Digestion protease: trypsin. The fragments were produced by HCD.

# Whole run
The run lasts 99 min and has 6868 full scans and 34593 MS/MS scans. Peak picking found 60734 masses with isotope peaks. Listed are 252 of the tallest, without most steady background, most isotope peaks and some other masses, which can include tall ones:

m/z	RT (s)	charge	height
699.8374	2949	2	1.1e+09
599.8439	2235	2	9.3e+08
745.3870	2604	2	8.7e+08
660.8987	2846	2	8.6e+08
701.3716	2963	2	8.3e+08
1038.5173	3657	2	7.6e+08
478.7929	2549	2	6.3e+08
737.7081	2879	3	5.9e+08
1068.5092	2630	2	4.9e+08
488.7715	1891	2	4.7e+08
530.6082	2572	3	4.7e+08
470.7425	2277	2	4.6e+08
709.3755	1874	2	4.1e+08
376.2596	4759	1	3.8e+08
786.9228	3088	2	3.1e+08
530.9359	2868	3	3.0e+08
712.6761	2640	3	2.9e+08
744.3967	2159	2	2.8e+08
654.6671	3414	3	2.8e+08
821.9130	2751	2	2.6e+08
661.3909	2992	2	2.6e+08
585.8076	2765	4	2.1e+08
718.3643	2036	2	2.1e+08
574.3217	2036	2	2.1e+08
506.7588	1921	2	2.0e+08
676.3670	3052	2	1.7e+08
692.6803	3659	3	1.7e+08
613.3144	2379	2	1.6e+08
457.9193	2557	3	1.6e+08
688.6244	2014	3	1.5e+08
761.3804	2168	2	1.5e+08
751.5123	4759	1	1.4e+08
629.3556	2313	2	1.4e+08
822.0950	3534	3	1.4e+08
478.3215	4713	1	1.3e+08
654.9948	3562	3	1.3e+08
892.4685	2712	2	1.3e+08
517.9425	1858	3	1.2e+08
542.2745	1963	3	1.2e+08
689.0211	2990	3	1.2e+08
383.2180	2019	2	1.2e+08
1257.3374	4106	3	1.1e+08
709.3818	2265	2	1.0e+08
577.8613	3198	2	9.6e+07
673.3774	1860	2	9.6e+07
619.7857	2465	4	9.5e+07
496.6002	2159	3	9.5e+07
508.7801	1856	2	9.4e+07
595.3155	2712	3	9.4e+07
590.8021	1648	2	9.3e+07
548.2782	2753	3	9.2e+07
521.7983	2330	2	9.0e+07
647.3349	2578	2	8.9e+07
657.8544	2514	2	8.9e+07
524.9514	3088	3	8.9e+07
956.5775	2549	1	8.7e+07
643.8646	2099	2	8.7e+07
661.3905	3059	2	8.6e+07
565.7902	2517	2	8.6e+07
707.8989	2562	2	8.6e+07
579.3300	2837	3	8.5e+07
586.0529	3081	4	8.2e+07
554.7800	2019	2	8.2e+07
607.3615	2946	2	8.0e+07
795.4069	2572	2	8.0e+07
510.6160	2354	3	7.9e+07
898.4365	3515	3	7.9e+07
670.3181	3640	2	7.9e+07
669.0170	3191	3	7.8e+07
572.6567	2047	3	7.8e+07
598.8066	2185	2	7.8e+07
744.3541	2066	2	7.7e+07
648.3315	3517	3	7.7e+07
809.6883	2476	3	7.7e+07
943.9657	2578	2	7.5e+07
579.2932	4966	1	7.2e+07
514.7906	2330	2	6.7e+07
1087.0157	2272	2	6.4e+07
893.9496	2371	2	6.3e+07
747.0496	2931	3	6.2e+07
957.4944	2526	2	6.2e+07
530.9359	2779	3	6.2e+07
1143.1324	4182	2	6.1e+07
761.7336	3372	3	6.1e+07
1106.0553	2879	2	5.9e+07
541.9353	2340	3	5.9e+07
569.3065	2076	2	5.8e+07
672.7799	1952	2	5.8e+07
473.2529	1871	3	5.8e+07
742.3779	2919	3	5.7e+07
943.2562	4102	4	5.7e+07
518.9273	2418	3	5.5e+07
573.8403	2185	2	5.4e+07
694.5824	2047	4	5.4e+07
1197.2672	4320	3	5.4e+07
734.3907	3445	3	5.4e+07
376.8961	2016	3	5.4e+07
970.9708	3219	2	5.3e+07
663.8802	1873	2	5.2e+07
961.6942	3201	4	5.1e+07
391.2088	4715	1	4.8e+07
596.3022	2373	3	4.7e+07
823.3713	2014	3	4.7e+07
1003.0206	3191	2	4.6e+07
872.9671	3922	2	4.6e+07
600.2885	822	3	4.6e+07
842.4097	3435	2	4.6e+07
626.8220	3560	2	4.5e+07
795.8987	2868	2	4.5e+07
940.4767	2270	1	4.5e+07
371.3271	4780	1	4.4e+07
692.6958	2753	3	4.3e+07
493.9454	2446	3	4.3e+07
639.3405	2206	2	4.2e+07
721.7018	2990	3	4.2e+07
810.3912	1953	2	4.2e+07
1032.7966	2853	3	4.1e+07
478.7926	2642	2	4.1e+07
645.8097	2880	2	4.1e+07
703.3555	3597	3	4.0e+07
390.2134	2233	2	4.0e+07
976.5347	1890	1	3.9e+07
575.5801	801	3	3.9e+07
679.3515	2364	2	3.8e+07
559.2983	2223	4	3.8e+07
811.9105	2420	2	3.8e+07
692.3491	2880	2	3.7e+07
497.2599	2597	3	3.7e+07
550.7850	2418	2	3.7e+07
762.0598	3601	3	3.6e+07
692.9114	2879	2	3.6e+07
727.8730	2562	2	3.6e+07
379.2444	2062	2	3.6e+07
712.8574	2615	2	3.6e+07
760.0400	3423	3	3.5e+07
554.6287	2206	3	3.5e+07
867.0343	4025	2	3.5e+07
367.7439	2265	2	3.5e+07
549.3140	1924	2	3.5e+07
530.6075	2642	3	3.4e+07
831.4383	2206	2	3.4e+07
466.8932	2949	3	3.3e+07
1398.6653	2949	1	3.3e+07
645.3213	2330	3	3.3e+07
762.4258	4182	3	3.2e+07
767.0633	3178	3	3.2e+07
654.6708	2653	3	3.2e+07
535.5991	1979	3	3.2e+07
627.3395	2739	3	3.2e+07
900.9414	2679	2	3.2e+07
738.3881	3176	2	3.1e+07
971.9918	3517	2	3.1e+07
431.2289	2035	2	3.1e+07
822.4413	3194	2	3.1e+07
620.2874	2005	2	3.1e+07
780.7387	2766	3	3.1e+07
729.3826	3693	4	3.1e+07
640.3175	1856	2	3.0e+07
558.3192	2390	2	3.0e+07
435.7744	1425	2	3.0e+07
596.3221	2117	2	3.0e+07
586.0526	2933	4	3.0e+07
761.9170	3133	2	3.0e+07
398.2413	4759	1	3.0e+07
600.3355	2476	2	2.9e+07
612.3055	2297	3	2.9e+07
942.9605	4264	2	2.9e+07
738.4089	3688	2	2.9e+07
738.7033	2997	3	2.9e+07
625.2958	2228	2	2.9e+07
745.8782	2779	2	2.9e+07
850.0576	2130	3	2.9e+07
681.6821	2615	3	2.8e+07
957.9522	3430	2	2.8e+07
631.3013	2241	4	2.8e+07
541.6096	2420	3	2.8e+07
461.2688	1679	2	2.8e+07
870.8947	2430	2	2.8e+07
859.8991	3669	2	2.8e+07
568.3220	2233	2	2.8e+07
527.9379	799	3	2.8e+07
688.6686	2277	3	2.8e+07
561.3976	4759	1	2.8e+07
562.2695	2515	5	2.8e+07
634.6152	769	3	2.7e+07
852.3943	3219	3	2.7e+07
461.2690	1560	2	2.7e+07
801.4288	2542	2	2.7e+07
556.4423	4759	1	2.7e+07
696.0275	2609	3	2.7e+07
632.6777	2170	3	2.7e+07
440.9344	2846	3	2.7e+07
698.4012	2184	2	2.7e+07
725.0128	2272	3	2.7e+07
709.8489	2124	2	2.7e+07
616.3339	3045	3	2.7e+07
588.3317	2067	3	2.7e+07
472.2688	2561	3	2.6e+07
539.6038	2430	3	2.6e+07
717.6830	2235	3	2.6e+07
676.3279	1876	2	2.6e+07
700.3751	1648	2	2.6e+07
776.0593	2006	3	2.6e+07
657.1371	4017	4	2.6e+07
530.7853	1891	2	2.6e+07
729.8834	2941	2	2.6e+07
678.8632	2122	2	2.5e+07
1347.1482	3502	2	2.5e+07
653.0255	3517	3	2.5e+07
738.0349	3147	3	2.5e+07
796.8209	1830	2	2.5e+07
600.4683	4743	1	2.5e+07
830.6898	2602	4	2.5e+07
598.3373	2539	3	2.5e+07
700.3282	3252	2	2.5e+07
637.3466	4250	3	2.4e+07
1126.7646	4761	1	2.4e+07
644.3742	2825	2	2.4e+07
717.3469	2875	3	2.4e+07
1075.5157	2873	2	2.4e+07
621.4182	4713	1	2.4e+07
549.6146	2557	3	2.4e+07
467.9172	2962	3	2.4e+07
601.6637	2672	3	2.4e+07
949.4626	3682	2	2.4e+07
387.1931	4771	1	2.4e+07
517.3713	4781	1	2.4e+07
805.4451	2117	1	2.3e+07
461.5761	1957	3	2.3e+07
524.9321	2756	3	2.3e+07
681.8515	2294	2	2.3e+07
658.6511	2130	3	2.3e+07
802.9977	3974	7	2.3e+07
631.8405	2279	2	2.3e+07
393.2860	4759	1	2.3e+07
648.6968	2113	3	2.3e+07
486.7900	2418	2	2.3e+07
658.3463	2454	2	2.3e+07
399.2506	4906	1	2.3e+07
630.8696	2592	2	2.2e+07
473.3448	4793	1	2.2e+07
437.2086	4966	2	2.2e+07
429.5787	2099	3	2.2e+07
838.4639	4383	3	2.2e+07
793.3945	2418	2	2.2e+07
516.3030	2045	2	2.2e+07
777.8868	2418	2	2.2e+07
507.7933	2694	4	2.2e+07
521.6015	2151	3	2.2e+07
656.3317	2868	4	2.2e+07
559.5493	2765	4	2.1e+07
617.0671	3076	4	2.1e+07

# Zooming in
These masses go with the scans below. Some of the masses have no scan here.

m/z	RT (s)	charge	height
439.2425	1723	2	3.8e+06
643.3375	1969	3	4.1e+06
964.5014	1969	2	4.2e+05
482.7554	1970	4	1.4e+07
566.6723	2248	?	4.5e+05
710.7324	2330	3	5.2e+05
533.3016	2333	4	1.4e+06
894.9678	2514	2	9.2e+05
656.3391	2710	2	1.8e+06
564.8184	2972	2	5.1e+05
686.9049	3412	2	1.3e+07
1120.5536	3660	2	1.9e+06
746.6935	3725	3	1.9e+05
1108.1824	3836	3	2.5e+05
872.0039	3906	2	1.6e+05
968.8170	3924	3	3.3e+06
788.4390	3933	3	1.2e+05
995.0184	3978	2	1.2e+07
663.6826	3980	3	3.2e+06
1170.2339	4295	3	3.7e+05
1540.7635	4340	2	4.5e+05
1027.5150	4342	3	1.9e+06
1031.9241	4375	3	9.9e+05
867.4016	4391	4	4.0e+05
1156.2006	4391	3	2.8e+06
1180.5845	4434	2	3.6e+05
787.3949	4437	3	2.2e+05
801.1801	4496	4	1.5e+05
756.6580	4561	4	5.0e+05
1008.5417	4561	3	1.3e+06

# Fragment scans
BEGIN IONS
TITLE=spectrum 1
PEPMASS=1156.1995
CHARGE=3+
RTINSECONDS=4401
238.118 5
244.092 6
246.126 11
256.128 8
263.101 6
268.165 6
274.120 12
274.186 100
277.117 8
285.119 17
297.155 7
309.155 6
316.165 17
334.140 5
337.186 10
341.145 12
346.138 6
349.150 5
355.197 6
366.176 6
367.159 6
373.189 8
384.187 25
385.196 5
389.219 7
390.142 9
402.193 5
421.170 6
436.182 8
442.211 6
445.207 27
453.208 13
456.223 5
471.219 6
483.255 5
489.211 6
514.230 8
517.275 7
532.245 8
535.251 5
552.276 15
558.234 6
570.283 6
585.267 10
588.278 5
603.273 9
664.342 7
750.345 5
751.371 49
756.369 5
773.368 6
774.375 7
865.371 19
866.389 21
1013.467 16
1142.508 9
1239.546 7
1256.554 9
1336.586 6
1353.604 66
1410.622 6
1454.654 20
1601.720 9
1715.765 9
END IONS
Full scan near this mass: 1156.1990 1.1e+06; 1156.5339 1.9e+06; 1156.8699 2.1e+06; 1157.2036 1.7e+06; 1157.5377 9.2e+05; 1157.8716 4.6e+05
Peaks accounted for:
| m/z | ion |
|---|---|
| 274.186 | y2+ |
| 517.275 | y4+ |
| 664.342 | y5+ |
| 751.371 | y6+ |
| 1013.467 | y8+ |
| 1142.508 | y9+ |
| 1256.554 | y10+ |
| 1353.604 | y11+ |
| 1454.654 | y12+ |
| 1601.720 | y13+ |
| 1715.765 | y14+ |
| 402.193 | b4+ |
| 774.375 | b7+ |
| 1336.586 | y11-NH3+ |
| 256.128 | b3-H2O+ |
| 384.187 | b4-H2O+ |
| 756.369 | b7-H2O+ |
| 244.092 | internal-NE |
| 263.101 | internal-FD |
| 277.117 | internal-FE |
| 316.165 | internal-PAF |
| 334.140 | internal-AFD |
| 341.145 | internal-PNE |
| 373.189 | internal-C(+57.02)VI |
| 421.170 | internal-SAFD |
| 445.207 | internal-PAFE |
| 603.273 | internal-PAFESA |
Interpretation: SVSQC(+57.02)VIPAFESAFDLNFTPNEFDSFQDVR
Assignment confidence: near certain, 98%

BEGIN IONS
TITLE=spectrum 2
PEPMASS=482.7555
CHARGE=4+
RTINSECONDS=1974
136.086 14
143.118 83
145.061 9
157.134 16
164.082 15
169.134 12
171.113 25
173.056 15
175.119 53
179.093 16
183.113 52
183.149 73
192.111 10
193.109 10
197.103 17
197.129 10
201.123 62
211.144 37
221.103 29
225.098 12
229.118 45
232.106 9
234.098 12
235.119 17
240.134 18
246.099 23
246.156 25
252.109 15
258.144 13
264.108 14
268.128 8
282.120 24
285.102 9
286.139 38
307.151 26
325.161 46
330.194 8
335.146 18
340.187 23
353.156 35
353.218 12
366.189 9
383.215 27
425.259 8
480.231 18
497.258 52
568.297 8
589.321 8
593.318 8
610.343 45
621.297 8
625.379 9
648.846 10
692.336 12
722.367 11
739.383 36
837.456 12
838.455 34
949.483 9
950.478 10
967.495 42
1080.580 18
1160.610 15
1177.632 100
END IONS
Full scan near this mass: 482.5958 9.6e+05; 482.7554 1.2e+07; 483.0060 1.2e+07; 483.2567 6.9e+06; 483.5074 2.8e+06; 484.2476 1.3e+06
Peaks accounted for:
| m/z | ion |
|---|---|
| 175.119 | y1+ |
| 246.156 | y2+ |
| 383.215 | y3+ |
| 192.111 | y3++ |
| 497.258 | y4+ |
| 610.343 | y5+ |
| 739.383 | y6+ |
| 838.455 | y7+ |
| 967.495 | y8+ |
| 1080.580 | y9+ |
| 1177.632 | y10+ |
| 589.321 | y10++ |
| 229.118 | b2+ |
| 286.139 | b3+ |
| 366.189 | y3-NH3+ |
| 480.231 | y4-NH3+ |
| 593.318 | y5-NH3+ |
| 949.483 | y8-H2O+ |
| 1160.610 | y10-NH3+ |
| 648.846 | y11-H2O++ |
| 268.128 | b3-H2O+ |
| 201.123 | a2+ |
| 258.144 | a3+ |
| 143.118 | internal-GL-CO |
| 145.061 | internal-GS |
| 171.113 | internal-GL |
| 173.056 | internal-DG |
| 183.149 | internal-PI-CO |
| 197.103 | internal-SH-CO |
| 211.144 | internal-PI |
| 225.098 | internal-SH |
| 235.119 | internal-HP |
| 252.109 | internal-NH |
| 264.108 | internal-GSH-H2O |
| 282.120 | internal-GSH |
| 340.187 | internal-PIE |
| 353.156 | internal-AGSH |
| 568.297 | internal-PIEVE |
| 950.478 | y8-H2O+ 13C |
Interpretation: LDGLAGSHPIEVEINHAR
Assignment confidence: near certain, 99%

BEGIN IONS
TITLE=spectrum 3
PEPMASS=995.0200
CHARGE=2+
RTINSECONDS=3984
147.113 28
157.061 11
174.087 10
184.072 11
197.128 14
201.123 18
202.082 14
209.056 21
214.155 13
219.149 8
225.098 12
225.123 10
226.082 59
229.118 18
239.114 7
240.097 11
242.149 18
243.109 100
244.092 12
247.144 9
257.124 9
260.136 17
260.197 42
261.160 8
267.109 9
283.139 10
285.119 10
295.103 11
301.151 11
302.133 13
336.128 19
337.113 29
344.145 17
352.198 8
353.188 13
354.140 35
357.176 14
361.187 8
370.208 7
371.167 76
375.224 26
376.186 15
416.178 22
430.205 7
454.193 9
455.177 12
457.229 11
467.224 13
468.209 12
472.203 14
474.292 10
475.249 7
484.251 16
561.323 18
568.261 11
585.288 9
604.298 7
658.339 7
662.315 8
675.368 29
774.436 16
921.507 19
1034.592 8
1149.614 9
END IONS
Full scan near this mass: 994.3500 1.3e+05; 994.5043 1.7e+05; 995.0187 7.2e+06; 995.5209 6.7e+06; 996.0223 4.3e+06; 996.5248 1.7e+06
Peaks accounted for:
| m/z | ion |
|---|---|
| 147.113 | y1+ |
| 260.197 | y2+ |
| 375.224 | y3+ |
| 474.292 | y4+ |
| 561.323 | y5+ |
| 675.368 | y6+ |
| 774.436 | y7+ |
| 921.507 | y8+ |
| 1034.592 | y9+ |
| 1149.614 | y10+ |
| 243.109 | b2+ |
| 371.167 | b3+ |
| 484.251 | b4+ |
| 658.339 | y6-NH3+ |
| 225.098 | b2-H2O+ |
| 226.082 | b2-NH3+ |
| 354.140 | b3-NH3+ |
| 467.224 | b4-NH3+ |
| 174.087 | internal-NS-CO |
| 184.072 | internal-NS-H2O |
| 201.123 | internal-DL-CO |
| 202.082 | internal-NS |
| 214.155 | internal-QL-CO |
| 219.149 | internal-FV-CO |
| 229.118 | internal-DL |
| 242.149 | internal-QL |
| 244.092 | internal-QD |
| 247.144 | internal-FV |
| 257.124 | internal-QQ |
| 261.160 | internal-IF |
| 283.139 | internal-VNS-H2O |
| 301.151 | internal-VNS |
| 302.133 | internal-SVD |
| 344.145 | internal-DLD |
| 357.176 | internal-LQD |
| 361.187 | internal-FVN |
| 370.208 | internal-QQL |
| 376.186 | internal-DIF |
| 416.178 | internal-NSVD |
| 457.229 | internal-DLDI |
| 472.203 | internal-QDLD |
Interpretation: NQQLQDLDIFVNSVDIK
Assignment confidence: likely, 80%
Lower-ranked matches: NQQLQDLDLFVNSVDLK (long shot, 15%)
Mass alone cannot separate the I and L versions.

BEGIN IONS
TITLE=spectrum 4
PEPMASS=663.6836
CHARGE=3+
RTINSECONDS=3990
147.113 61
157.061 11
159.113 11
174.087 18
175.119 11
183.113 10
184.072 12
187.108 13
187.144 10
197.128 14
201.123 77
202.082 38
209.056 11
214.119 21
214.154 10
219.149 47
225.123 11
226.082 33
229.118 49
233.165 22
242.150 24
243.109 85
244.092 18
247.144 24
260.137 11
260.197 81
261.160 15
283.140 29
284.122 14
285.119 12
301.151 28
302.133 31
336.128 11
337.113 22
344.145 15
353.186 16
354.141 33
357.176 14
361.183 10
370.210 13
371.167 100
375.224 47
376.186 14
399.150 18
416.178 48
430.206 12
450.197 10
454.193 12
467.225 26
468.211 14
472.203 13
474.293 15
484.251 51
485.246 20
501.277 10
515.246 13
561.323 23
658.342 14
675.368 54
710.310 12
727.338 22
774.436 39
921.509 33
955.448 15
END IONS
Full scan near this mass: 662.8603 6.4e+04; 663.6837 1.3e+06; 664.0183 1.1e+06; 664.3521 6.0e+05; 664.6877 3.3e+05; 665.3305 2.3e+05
Peaks accounted for:
| m/z | ion |
|---|---|
| 147.113 | y1+ |
| 260.197 | y2+ |
| 375.224 | y3+ |
| 474.293 | y4+ |
| 561.323 | y5+ |
| 675.368 | y6+ |
| 774.436 | y7+ |
| 921.509 | y8+ |
| 243.109 | b2+ |
| 371.167 | b3+ |
| 484.251 | b4+ |
| 727.338 | b6+ |
| 955.448 | b8+ |
| 658.342 | y6-NH3+ |
| 226.082 | b2-NH3+ |
| 354.141 | b3-NH3+ |
| 467.225 | b4-NH3+ |
| 710.310 | b6-NH3+ |
| 159.113 | internal-SV-CO |
| 174.087 | internal-NS-CO |
| 184.072 | internal-NS-H2O |
| 187.108 | internal-SV |
| 201.123 | internal-DL-CO |
| 202.082 | internal-NS |
| 214.119 | internal-VN |
| 214.154 | internal-QL-CO |
| 219.149 | internal-FV-CO |
| 229.118 | internal-DL |
| 233.165 | internal-IF-CO |
| 242.150 | internal-QL |
| 244.092 | internal-QD |
| 247.144 | internal-FV |
| 261.160 | internal-IF |
| 283.140 | internal-VNS-H2O |
| 284.122 | internal-SVD-H2O |
| 301.151 | internal-VNS |
| 302.133 | internal-SVD |
| 344.145 | internal-DLD |
| 357.176 | internal-LQD |
| 370.210 | internal-QQL |
| 376.186 | internal-DIF |
| 416.178 | internal-NSVD |
| 472.203 | internal-QDLD |
Interpretation: NQQLQDLDIFVNSVDIK
Assignment confidence: likely, 80%
Lower-ranked matches: NQQLQDLDLFVNSVDLK (long shot, 15%)
Mass alone cannot separate the I and L versions.

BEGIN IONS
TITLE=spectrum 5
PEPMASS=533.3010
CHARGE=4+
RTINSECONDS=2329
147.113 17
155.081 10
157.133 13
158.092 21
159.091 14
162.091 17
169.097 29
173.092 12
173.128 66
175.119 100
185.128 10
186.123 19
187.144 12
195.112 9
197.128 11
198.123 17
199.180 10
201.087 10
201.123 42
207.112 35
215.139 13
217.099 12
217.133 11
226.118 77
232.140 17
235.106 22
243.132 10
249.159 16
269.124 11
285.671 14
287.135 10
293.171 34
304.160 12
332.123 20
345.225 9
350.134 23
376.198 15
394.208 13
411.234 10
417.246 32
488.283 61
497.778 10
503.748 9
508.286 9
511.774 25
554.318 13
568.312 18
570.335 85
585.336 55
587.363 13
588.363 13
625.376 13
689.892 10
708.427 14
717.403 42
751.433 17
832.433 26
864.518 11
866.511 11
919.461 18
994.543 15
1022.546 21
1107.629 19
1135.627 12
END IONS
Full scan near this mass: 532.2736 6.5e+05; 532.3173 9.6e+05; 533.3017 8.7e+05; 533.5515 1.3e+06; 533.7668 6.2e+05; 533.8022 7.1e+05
Peaks accounted for:
| m/z | ion |
|---|---|
| 175.119 | y1+ |
| 304.160 | y2+ |
| 417.246 | y3+ |
| 488.283 | y4+ |
| 585.336 | y5+ |
| 293.171 | y5++ |
| 866.511 | y8+ |
| 625.376 | y11++ |
| 689.892 | y12++ |
| 186.123 | b2+ |
| 411.234 | b4+ |
| 508.286 | b5+ |
| 158.092 | y1-NH3+ |
| 287.135 | y2-NH3+ |
| 568.312 | y5-NH3+ |
| 169.097 | b2-NH3+ |
| 394.208 | b4-NH3+ |
Interpretation: GKPQPPFEQVRPALPALER
Assignment confidence: near certain, 99%
Likely also present: FSDFPQLGR, charge 2, m/z 533.77; its peaks: y2+ 232.140, b2+ 235.106, y3+ 345.225, b3+ 350.134, y5+ 570.335, y6+ 717.403, y7+ 832.433, y8+ 919.461

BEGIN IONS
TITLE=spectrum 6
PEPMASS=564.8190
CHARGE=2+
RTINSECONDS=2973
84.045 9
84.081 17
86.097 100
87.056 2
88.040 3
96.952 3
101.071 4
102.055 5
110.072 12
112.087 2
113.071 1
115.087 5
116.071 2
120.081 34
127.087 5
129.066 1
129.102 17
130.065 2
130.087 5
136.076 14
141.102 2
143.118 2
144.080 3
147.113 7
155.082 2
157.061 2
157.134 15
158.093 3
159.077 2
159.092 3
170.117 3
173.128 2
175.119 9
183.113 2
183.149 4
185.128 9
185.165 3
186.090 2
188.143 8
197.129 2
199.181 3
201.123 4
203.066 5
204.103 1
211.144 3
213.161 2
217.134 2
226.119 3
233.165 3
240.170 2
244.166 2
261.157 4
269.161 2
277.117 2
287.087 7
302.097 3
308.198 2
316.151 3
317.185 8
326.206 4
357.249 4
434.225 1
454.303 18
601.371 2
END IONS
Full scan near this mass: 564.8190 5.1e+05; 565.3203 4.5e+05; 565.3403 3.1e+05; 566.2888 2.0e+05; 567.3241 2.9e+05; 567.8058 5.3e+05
Peaks accounted for:
| m/z | ion |
|---|---|
| 147.113 | y1+ |
| 357.249 | y3+ |
| 454.303 | y4+ |
| 601.371 | y5+ |
| 185.128 | b2+ |
| 129.102 | y1-H2O+ |
| 130.087 | y1-NH3+ |
| 157.134 | a2+ |
| 183.149 | internal-PL-CO |
| 211.144 | internal-PL |
| 302.097 | internal-ADD |
| 308.198 | internal-PPL |
| 84.081 | K-NH3 immonium |
| 86.097 | L/I immonium |
| 88.040 | D immonium |
| 120.081 | F immonium |
Interpretation: LADDLFPPLK
Assignment confidence: near certain, 98%

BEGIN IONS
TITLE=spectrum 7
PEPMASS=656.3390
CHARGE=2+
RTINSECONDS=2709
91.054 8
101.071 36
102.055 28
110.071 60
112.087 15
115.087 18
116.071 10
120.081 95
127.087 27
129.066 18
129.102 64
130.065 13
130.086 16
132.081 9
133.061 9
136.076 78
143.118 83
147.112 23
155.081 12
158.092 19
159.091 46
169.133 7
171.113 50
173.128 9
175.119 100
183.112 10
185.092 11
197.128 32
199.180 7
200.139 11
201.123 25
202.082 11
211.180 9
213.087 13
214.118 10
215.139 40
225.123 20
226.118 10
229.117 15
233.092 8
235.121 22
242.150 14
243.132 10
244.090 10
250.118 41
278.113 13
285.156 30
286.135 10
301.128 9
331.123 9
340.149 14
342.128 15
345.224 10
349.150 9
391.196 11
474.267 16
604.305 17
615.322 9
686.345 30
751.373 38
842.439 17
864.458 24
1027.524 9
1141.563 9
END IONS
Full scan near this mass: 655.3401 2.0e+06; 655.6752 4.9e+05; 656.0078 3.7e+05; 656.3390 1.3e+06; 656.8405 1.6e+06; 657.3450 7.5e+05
Peaks accounted for:
| m/z | ion |
|---|---|
| 175.119 | y1+ |
| 604.305 | y5+ |
| 751.373 | y6+ |
| 864.458 | y7+ |
| 1027.524 | y8+ |
| 1141.563 | y9+ |
| 171.113 | b2+ |
| 285.156 | b3+ |
| 158.092 | y1-NH3+ |
| 143.118 | a2+ |
| 349.150 | internal-FSN |
| 391.196 | internal-NYL |
| 112.087 | R-NH3 immonium |
| 120.081 | F immonium |
| 136.076 | Y immonium |
Interpretation: AVNYLFSNIDR
Assignment confidence: near certain, 99%
Likely also present: EIDIGVPDEIGR, charge 2, m/z 656.84; its peaks: b2+ 243.132, y3+ 345.224, y4+ 474.267, y6+ 686.345, y8+ 842.439

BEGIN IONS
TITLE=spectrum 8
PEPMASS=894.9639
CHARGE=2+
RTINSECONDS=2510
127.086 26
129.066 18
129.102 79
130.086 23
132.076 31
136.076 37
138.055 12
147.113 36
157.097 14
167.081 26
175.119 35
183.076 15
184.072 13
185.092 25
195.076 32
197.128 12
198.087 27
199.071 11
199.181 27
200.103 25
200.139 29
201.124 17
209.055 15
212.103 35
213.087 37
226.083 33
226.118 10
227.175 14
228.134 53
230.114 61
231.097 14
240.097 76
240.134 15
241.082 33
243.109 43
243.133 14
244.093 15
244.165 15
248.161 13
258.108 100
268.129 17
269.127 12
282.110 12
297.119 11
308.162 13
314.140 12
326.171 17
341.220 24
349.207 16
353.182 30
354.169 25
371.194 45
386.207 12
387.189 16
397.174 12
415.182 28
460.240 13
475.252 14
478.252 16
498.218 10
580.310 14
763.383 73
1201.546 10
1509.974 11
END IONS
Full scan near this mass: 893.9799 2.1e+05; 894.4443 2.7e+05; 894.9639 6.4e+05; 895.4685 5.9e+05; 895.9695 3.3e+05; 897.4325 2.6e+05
Peaks accounted for:
| m/z | ion |
|---|---|
| 147.113 | y1+ |
| 248.161 | y2+ |
| 349.207 | y3+ |
| 478.252 | y4+ |
| 763.383 | y7+ |
| 258.108 | b2+ |
| 371.194 | b3+ |
| 129.102 | y1-H2O+ |
| 130.086 | y1-NH3+ |
| 460.240 | y4-H2O+ |
| 240.097 | b2-H2O+ |
| 241.082 | b2-NH3+ |
| 353.182 | b3-H2O+ |
| 354.169 | b3-NH3+ |
| 580.310 | b5-H2O+ |
| 230.114 | a2+ |
| 341.220 | internal-IIN |
| 415.182 | internal-PSTE |
Interpretation: QEIINIVTDPSTETTK
Assignment confidence: very likely, 90%

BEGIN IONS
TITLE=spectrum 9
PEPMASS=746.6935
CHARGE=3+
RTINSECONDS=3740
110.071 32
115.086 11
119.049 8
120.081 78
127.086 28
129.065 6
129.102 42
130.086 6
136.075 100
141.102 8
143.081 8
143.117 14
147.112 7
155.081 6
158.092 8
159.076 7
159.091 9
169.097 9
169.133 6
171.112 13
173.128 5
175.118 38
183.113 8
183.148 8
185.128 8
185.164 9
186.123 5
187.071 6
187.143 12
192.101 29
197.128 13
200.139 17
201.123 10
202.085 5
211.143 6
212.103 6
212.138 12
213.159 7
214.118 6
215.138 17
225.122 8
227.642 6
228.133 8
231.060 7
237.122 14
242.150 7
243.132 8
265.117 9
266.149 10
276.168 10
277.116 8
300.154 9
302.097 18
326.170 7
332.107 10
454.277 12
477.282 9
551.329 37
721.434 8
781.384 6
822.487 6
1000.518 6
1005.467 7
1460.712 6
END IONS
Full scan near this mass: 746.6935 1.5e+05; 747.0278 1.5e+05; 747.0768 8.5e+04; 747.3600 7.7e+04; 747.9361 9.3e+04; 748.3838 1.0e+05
Peaks accounted for:
| m/z | ion |
|---|---|
| 175.118 | y1+ |
| 781.384 | y6+ |
| 1005.467 | y8+ |
| 1460.712 | y13+ |
| 265.117 | b2+ |
| 158.092 | y1-NH3+ |
| 237.122 | a2+ |
| 214.118 | internal-AAA |
| 242.150 | internal-VAA |
| 300.154 | internal-DAL |
| 302.097 | internal-DDA |
| 332.107 | internal-TDD |
| 110.071 | H immonium |
| 136.075 | Y immonium |
Interpretation: YTDDALVAAAELSHQYISDR
Assignment confidence: very likely, 90%

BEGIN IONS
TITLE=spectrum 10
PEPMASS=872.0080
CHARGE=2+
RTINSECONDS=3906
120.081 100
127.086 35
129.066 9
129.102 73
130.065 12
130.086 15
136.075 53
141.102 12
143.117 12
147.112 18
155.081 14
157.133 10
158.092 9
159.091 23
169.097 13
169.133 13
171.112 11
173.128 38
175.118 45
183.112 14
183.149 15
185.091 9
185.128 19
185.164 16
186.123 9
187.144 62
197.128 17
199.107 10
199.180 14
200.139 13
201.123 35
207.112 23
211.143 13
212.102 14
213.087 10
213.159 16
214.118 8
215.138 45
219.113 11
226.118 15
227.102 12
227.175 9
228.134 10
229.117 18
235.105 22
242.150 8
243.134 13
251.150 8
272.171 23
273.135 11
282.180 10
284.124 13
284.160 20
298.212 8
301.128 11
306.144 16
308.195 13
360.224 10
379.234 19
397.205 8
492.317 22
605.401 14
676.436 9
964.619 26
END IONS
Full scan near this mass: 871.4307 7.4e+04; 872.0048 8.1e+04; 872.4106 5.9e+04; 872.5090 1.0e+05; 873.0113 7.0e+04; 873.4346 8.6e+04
Peaks accounted for:
| m/z | ion |
|---|---|
| 147.112 | y1+ |
| 360.224 | y4+ |
| 964.619 | y10+ |
| 215.138 | b2+ |
| 129.102 | y1-H2O+ |
| 130.086 | y1-NH3+ |
| 200.139 | y2-H2O+ |
| 201.123 | y2-NH3+ |
| 197.128 | b2-H2O+ |
| 284.160 | b3-H2O+ |
| 187.144 | a2+ |
| 214.118 | internal-AAA |
| 282.180 | internal-PLA |
| 298.212 | internal-LAL |
| 306.144 | internal-SFA |
| 308.195 | internal-PPL |
| 379.234 | internal-PPLA |
| 492.317 | internal-PPLAL |
| 605.401 | internal-PPLALI |
| 120.081 | F immonium |
Interpretation: TLSFAASTPPLALIAAAK
Assignment confidence: toss-up, 60%

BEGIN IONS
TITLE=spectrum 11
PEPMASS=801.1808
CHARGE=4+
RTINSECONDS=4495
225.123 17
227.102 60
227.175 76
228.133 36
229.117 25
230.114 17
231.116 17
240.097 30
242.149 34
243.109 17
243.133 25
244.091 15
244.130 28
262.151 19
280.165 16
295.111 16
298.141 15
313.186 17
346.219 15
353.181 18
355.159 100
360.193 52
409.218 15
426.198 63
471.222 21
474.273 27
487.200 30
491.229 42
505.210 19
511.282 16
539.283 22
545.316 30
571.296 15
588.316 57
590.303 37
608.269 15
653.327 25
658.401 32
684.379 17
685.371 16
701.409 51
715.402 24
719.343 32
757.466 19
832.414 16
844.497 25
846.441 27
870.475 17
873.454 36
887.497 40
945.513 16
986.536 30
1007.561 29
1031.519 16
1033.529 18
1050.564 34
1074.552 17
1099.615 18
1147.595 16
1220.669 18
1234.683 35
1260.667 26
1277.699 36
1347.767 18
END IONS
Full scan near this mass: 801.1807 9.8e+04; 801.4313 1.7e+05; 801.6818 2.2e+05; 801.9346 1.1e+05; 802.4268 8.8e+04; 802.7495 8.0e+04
Peaks accounted for:
| m/z | ion |
|---|---|
| 346.219 | y2+ |
| 474.273 | y3+ |
| 588.316 | y4+ |
| 701.409 | y5+ |
| 887.497 | y7+ |
| 1050.564 | y8+ |
| 1220.669 | y10+ |
| 1277.699 | y11+ |
| 227.175 | b2+ |
| 715.402 | b6+ |
| 846.441 | b7+ |
| 945.513 | b8+ |
| 1074.552 | b9+ |
| 571.296 | y4-NH3+ |
| 684.379 | y5-NH3+ |
| 870.475 | y7-NH3+ |
| 1033.529 | y8-NH3+ |
| 1260.667 | y11-NH3+ |
| 228.133 | internal-LGG |
| 242.149 | internal-ALG |
| 298.141 | internal-APE |
| 313.186 | internal-IQA |
| 355.159 | internal-PEQ |
| 360.193 | internal-PVY |
| 426.198 | internal-QAPE |
| 491.229 | internal-PVYM |
| 539.283 | internal-PEQAL |
| 590.303 | internal-PVYMV |
| 719.343 | internal-PVYMVE |
Interpretation: LLEPVYMVEIQAPEQALGGIYSVLNQK(+43.01)R
Assignment confidence: toss-up, 40%

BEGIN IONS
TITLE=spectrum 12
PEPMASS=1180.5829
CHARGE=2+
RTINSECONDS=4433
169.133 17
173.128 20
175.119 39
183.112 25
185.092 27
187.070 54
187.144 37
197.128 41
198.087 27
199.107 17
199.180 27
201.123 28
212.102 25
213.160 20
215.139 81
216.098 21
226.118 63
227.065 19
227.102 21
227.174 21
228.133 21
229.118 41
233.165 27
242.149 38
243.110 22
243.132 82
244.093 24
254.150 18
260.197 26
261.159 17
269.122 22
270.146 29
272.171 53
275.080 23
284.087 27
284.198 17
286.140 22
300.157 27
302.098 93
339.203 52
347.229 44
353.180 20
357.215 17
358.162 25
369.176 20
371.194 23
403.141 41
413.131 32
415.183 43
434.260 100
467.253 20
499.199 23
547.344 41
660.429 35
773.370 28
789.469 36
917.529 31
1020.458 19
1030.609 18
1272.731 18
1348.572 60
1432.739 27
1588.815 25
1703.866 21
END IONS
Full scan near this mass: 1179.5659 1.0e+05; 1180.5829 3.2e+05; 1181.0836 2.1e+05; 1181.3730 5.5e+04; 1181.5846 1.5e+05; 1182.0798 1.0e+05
Peaks accounted for:
| m/z | ion |
|---|---|
| 260.197 | y2+ |
| 347.229 | y3+ |
| 434.260 | y4+ |
| 547.344 | y5+ |
| 660.429 | y6+ |
| 789.469 | y7+ |
| 917.529 | y8+ |
| 1030.609 | y9+ |
| 1272.731 | y11+ |
| 1432.739 | y12+ |
| 1588.815 | y14+ |
| 1703.866 | y15+ |
| 243.132 | b2+ |
| 358.162 | b3+ |
| 415.183 | b4+ |
| 215.139 | a2+ |
| 284.087 | internal-EDG-H2O |
| 286.140 | internal-LDG |
| 300.157 | internal-GEL |
| 302.098 | internal-EDG |
| 353.180 | internal-LQE-H2O |
| 371.194 | internal-LQE |
| 403.141 | internal-C(+57.02)NQ |
Interpretation: LEDGELDGVC(+57.02)NQLQELISSLK
Assignment confidence: near certain, 99%

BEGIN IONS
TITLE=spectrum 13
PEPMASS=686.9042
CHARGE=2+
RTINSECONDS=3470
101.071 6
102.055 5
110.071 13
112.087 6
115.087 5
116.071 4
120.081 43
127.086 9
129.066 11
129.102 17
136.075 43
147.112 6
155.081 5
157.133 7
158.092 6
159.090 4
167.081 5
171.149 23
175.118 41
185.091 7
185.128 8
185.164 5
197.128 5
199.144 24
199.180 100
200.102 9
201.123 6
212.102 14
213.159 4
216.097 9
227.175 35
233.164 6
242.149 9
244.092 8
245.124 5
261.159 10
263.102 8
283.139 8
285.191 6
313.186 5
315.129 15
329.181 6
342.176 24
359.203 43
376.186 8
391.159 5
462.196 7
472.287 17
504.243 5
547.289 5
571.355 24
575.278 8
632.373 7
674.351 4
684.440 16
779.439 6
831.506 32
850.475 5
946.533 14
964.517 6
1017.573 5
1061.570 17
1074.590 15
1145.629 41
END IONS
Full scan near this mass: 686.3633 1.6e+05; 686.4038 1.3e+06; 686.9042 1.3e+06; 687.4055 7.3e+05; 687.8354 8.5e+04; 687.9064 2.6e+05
Peaks accounted for:
| m/z | ion |
|---|---|
| 175.118 | y1+ |
| 632.373 | y6+ |
| 779.439 | y7+ |
| 850.475 | y8+ |
| 964.517 | y9+ |
| 1061.570 | y10+ |
| 199.144 | b2+ |
| 158.092 | y1-NH3+ |
| 171.149 | a2+ |
| 283.139 | internal-PNA |
| 112.087 | R-NH3 immonium |
| 120.081 | F immonium |
Interpretation: VVIPNAFGLSSLR
Assignment confidence: very likely, 90%
Likely also present: IIAGADFIVIPSR, charge 2, m/z 686.40; its peaks: b2+ 227.175, y3+ 359.203, y4+ 472.287, y5+ 571.355, y6+ 684.440, y7+ 831.506, y8+ 946.533, y9+ 1017.573, y10+ 1074.590, y11+ 1145.629

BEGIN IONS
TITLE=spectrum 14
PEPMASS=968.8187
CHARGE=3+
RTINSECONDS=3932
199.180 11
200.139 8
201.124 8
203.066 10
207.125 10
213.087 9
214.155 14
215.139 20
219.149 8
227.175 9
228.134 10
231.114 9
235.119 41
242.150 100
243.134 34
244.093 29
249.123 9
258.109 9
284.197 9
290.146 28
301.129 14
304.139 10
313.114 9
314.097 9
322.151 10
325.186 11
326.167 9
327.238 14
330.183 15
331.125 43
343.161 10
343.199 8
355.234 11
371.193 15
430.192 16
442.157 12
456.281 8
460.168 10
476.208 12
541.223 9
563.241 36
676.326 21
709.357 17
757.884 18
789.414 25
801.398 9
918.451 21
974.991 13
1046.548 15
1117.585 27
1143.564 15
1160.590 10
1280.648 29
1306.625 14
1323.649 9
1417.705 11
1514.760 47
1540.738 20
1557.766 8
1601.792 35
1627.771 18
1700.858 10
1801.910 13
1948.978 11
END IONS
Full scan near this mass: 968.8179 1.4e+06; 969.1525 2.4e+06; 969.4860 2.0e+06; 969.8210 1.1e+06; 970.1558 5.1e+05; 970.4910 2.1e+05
Peaks accounted for: no assignments
Interpretation: not identified

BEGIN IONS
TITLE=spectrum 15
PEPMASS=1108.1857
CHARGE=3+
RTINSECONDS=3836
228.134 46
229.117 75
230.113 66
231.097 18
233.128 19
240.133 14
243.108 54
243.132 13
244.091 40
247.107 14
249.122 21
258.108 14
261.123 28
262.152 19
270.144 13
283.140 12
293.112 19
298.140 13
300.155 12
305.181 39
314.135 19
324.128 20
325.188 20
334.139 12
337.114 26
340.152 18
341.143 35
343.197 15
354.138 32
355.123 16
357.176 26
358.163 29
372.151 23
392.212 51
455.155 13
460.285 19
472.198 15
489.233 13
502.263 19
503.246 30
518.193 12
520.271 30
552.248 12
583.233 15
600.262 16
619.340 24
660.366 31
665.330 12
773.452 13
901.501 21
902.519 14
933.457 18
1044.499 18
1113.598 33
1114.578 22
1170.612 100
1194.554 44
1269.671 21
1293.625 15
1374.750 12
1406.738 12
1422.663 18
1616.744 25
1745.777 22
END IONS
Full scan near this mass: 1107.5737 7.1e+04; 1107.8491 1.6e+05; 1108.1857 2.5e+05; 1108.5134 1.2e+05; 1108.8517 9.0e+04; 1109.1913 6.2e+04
Peaks accounted for:
| m/z | ion |
|---|---|
| 262.152 | y2+ |
| 460.285 | y4+ |
| 660.366 | y6+ |
| 773.452 | y7+ |
| 901.501 | y8+ |
| 1113.598 | y10+ |
| 1170.612 | y11+ |
| 1269.671 | y12+ |
| 228.134 | b2+ |
| 357.176 | b3+ |
| 1293.625 | y24-H2O++ |
| 340.152 | b3-NH3+ |
| 300.155 | internal-LEG |
| 341.143 | internal-PDQ |
Interpretation: NLEGSTDGNTDENLM(+15.99)LTETVGPDQIAEVVSR as its M+2 isotope
Assignment confidence: toss-up, 55%
Lower-ranked matches: NLEGSTDGN(+0.98)TDENLM(+15.99)LTETVGPDQIAEVVSR as its M+1 isotope (long shot, 15%); NLEGSTDGNTDEN(+0.98)LM(+15.99)LTETVGPDQIAEVVSR as its M+1 isotope (long shot, 15%); N(+0.98)LEGSTDGNTDENLM(+15.99)LTETVGPDQIAEVVSR as its M+1 isotope (long shot, 10%)
Either deamidation, or the instrument picked a heavier isotope.

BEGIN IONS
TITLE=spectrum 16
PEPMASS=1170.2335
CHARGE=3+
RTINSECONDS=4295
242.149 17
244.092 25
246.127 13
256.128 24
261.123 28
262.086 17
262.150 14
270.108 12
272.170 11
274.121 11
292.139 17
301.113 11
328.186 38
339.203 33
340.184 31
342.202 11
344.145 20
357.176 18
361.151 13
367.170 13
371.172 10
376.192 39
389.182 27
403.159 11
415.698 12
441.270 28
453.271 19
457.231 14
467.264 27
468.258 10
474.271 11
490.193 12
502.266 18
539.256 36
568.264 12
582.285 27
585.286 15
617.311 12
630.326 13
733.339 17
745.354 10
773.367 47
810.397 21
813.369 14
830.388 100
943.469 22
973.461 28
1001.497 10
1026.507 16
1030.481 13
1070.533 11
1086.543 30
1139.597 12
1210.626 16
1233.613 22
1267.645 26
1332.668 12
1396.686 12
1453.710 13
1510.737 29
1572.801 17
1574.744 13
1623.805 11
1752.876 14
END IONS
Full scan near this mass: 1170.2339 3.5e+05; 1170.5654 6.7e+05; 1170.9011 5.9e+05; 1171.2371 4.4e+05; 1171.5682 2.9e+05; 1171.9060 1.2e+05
Peaks accounted for:
| m/z | ion |
|---|---|
| 261.123 | b2+ |
| 389.182 | b3+ |
| 502.266 | b4+ |
| 630.326 | b5+ |
| 745.354 | b6+ |
| 973.461 | b8+ |
| 1086.543 | b9+ |
| 1233.613 | b10+ |
| 371.172 | b3-H2O+ |
| 474.271 | a4+ |
Interpretation: YPQLQDLDLFVSC(+57.02)VEINEGALM(+15.99)LPHYNSRA
Assignment confidence: very likely, 90%

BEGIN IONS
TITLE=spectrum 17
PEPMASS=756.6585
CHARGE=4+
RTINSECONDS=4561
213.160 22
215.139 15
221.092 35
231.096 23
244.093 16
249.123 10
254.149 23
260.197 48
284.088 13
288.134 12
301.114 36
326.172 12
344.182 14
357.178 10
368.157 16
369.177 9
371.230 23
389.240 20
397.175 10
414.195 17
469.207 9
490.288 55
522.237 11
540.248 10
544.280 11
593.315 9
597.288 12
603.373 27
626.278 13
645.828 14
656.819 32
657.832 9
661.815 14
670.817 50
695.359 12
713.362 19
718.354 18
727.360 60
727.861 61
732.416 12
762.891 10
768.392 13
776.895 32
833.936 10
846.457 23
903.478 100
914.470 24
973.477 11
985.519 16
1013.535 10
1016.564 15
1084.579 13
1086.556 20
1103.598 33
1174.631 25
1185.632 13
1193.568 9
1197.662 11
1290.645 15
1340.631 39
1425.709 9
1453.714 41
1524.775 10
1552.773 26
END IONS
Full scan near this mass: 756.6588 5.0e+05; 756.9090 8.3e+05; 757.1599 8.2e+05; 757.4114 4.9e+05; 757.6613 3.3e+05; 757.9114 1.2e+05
Peaks accounted for:
| m/z | ion |
|---|---|
| 260.197 | y2+ |
| 389.240 | y3+ |
| 490.288 | y4+ |
| 603.373 | y5+ |
| 732.416 | y6+ |
| 846.457 | y7+ |
| 903.478 | y8+ |
| 1016.564 | y9+ |
| 1103.598 | y10+ |
| 1174.631 | y11+ |
| 221.092 | b2+ |
| 368.157 | b3+ |
| 469.207 | b4+ |
| 540.248 | b5+ |
| 1193.568 | b11+ |
| 597.288 | b11++ |
| 1340.631 | b12+ |
| 670.817 | b12++ |
| 1453.714 | b13+ |
| 727.360 | b13++ |
| 1552.773 | b14+ |
| 776.895 | b14++ |
| 371.230 | y3-H2O+ |
| 522.237 | b5-H2O+ |
| 661.815 | b12-H2O++ |
| 718.354 | b13-H2O++ |
| 1425.709 | a13+ |
| 213.160 | internal-LV |
| 215.139 | internal-IT |
| 231.096 | internal-TE |
| 244.093 | internal-NE |
| 249.123 | internal-FT |
| 301.114 | internal-GNE |
| 326.172 | internal-EIT-H2O |
| 344.182 | internal-EIT |
| 357.178 | internal-NEI |
| 544.280 | internal-PEGFL |
| 727.861 | b13++ 13C |
Interpretation: YGFTAVDRPEGFLVLAIASLGNEITELK
Assignment confidence: near certain, 99%

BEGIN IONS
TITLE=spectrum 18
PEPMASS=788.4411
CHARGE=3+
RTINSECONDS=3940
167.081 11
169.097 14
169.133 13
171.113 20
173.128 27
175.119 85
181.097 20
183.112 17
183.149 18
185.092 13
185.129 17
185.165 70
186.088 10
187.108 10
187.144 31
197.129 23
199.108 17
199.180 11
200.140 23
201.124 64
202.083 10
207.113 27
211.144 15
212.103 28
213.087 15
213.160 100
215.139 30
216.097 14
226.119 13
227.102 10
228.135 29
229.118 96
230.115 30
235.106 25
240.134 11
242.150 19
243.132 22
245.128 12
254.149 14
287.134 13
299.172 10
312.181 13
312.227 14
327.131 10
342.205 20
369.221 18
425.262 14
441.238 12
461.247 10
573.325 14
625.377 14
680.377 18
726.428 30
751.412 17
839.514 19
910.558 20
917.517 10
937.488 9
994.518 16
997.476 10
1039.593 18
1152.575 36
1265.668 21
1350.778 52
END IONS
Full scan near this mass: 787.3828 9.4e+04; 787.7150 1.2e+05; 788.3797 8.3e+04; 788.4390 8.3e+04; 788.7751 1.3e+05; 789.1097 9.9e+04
Peaks accounted for:
| m/z | ion |
|---|---|
| 175.119 | y1+ |
| 312.181 | y2+ |
| 425.262 | y3+ |
| 625.377 | y5+ |
| 726.428 | y6+ |
| 839.514 | y7+ |
| 910.558 | y8+ |
| 1039.593 | y9+ |
| 1350.778 | y12+ |
| 229.118 | b2+ |
| 342.205 | b3+ |
| 201.124 | a2+ |
| 287.134 | internal-TQG |
| 299.172 | internal-QGL |
| 441.238 | internal-PTLE |
Interpretation: VELASNTQGLPTLEALTTVLHR
Assignment confidence: very likely, 90%

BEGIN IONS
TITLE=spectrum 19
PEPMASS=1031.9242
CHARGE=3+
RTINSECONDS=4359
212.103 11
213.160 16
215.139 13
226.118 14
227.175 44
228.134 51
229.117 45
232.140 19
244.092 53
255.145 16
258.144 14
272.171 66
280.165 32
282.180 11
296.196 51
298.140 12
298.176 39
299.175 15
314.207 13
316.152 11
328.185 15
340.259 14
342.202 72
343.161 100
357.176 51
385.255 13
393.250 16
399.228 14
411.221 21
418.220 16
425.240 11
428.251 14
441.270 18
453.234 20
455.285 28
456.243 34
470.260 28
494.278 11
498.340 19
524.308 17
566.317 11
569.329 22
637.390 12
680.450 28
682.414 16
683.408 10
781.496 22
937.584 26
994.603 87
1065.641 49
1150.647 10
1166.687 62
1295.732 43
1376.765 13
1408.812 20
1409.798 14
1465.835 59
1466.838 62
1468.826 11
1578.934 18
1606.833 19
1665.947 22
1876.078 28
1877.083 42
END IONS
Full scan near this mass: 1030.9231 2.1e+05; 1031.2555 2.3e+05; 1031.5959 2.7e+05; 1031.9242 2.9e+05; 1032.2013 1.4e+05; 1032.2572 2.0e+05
Peaks accounted for: no assignments
Interpretation: no confident match

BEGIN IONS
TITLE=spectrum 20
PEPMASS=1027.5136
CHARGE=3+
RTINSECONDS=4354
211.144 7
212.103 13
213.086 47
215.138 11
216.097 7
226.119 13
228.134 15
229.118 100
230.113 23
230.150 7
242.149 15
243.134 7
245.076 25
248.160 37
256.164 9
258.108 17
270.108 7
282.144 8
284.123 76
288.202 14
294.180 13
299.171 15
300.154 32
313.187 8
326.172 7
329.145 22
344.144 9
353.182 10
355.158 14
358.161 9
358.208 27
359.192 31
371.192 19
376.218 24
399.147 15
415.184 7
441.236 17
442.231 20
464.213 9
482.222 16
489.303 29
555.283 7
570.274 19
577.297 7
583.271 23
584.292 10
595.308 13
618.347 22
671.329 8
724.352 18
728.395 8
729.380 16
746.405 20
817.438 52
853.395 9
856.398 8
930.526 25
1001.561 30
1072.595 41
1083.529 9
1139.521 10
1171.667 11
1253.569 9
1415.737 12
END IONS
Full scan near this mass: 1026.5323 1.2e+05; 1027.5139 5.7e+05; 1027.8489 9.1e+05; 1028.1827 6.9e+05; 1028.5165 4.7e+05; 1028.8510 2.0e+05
Peaks accounted for:
| m/z | ion |
|---|---|
| 248.160 | y2+ |
| 376.218 | y3+ |
| 489.303 | y4+ |
| 618.347 | y5+ |
| 746.405 | y6+ |
| 817.438 | y7+ |
| 930.526 | y8+ |
| 1001.561 | y9+ |
| 1072.595 | y10+ |
| 1171.667 | y11+ |
| 1415.737 | y13+ |
| 229.118 | b2+ |
| 300.154 | b3+ |
| 583.271 | b6+ |
| 230.150 | y2-H2O+ |
| 358.208 | y3-H2O+ |
| 359.192 | y3-NH3+ |
| 728.395 | y6-H2O+ |
| 729.380 | y6-NH3+ |
| 282.144 | b3-H2O+ |
| 212.103 | internal-QT-H2O |
| 213.086 | internal-PD |
| 215.138 | internal-TL |
| 216.097 | internal-TN |
| 228.134 | internal-NL |
| 230.113 | internal-QT |
| 242.149 | internal-LQ |
| 243.134 | internal-LE |
| 245.076 | internal-DE |
| 256.164 | internal-AAL |
| 258.108 | internal-QE |
| 284.123 | internal-APD |
| 299.171 | internal-ANL |
| 313.187 | internal-LAQ |
| 329.145 | internal-AQE |
| 344.144 | internal-DEV |
| 353.182 | internal-QEL-H2O |
| 355.158 | internal-APDA |
| 358.161 | internal-LDE |
| 371.192 | internal-QEL |
| 415.184 | internal-DEVA |
| 441.236 | internal-PTLE |
| 442.231 | internal-LAQE |
| 482.222 | internal-PDAPT |
| 570.274 | internal-PTLEE |
| 595.308 | internal-PDAPTL |
Interpretation: DIAPDAPTLEETNANLDEVAALAQELQTK
Assignment confidence: near certain, 99%

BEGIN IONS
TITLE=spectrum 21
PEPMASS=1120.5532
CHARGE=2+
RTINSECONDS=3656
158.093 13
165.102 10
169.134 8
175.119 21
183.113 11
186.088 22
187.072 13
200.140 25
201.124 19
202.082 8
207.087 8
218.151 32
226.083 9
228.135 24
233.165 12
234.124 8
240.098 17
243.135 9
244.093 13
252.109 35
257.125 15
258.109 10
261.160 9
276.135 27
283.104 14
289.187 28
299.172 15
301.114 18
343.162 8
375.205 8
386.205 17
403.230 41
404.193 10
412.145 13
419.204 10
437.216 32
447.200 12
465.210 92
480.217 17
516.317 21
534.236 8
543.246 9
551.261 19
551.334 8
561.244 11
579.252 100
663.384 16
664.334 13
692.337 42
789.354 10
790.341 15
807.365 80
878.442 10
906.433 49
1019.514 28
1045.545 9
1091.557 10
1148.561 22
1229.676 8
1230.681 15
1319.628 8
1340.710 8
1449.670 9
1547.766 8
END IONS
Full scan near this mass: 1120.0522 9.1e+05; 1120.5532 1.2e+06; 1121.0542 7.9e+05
Peaks accounted for:
| m/z | ion |
|---|---|
| 218.151 | y2+ |
| 1019.514 | y9+ |
| 1148.561 | y10+ |
| 343.162 | b3+ |
| 200.140 | y2-H2O+ |
| 201.124 | y2-NH3+ |
| 543.246 | b5-H2O+ |
Interpretation: (+43.01)-AVEFAFRVEEDSVWSQVAK
Assignment confidence: toss-up, 40%

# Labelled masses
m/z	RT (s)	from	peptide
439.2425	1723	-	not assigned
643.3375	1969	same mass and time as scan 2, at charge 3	LDGLAGSHPIEVEINHAR
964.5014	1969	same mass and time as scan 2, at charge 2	LDGLAGSHPIEVEINHAR
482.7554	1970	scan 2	LDGLAGSHPIEVEINHAR
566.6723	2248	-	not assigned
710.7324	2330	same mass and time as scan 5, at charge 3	GKPQPPFEQVRPALPALER
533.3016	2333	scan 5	GKPQPPFEQVRPALPALER
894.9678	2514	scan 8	QEIINIVTDPSTETTK
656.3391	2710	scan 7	AVNYLFSNIDR
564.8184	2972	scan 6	LADDLFPPLK
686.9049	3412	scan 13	VVIPNAFGLSSLR
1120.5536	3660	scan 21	(+43.01)-AVEFAFRVEEDSVWSQVAK (only a guess)
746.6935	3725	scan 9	YTDDALVAAAELSHQYISDR
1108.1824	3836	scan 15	NLEGSTDGNTDENLM(+15.99)LTETVGPDQIAEVVSR as its M+2 isotope (uncertain)
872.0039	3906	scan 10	TLSFAASTPPLALIAAAK (uncertain)
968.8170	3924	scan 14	not assigned
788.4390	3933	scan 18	VELASNTQGLPTLEALTTVLHR
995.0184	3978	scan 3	NQQLQDLDIFVNSVDIK (I or L uncertain)
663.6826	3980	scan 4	NQQLQDLDIFVNSVDIK (I or L uncertain)
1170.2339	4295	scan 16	YPQLQDLDLFVSC(+57.02)VEINEGALM(+15.99)LPHYNSRA
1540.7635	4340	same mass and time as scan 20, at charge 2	DIAPDAPTLEETNANLDEVAALAQELQTK
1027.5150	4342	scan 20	DIAPDAPTLEETNANLDEVAALAQELQTK
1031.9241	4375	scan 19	not assigned
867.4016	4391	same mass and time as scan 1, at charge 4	SVSQC(+57.02)VIPAFESAFDLNFTPNEFDSFQDVR
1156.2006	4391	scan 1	SVSQC(+57.02)VIPAFESAFDLNFTPNEFDSFQDVR
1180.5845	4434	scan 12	LEDGELDGVC(+57.02)NQLQELISSLK
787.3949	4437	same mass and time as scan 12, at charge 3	LEDGELDGVC(+57.02)NQLQELISSLK
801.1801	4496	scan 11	LLEPVYMVEIQAPEQALGGIYSVLNQK(+43.01)R (only a guess)
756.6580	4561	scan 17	YGFTAVDRPEGFLVLAIASLGNEITELK
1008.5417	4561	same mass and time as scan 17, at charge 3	YGFTAVDRPEGFLVLAIASLGNEITELK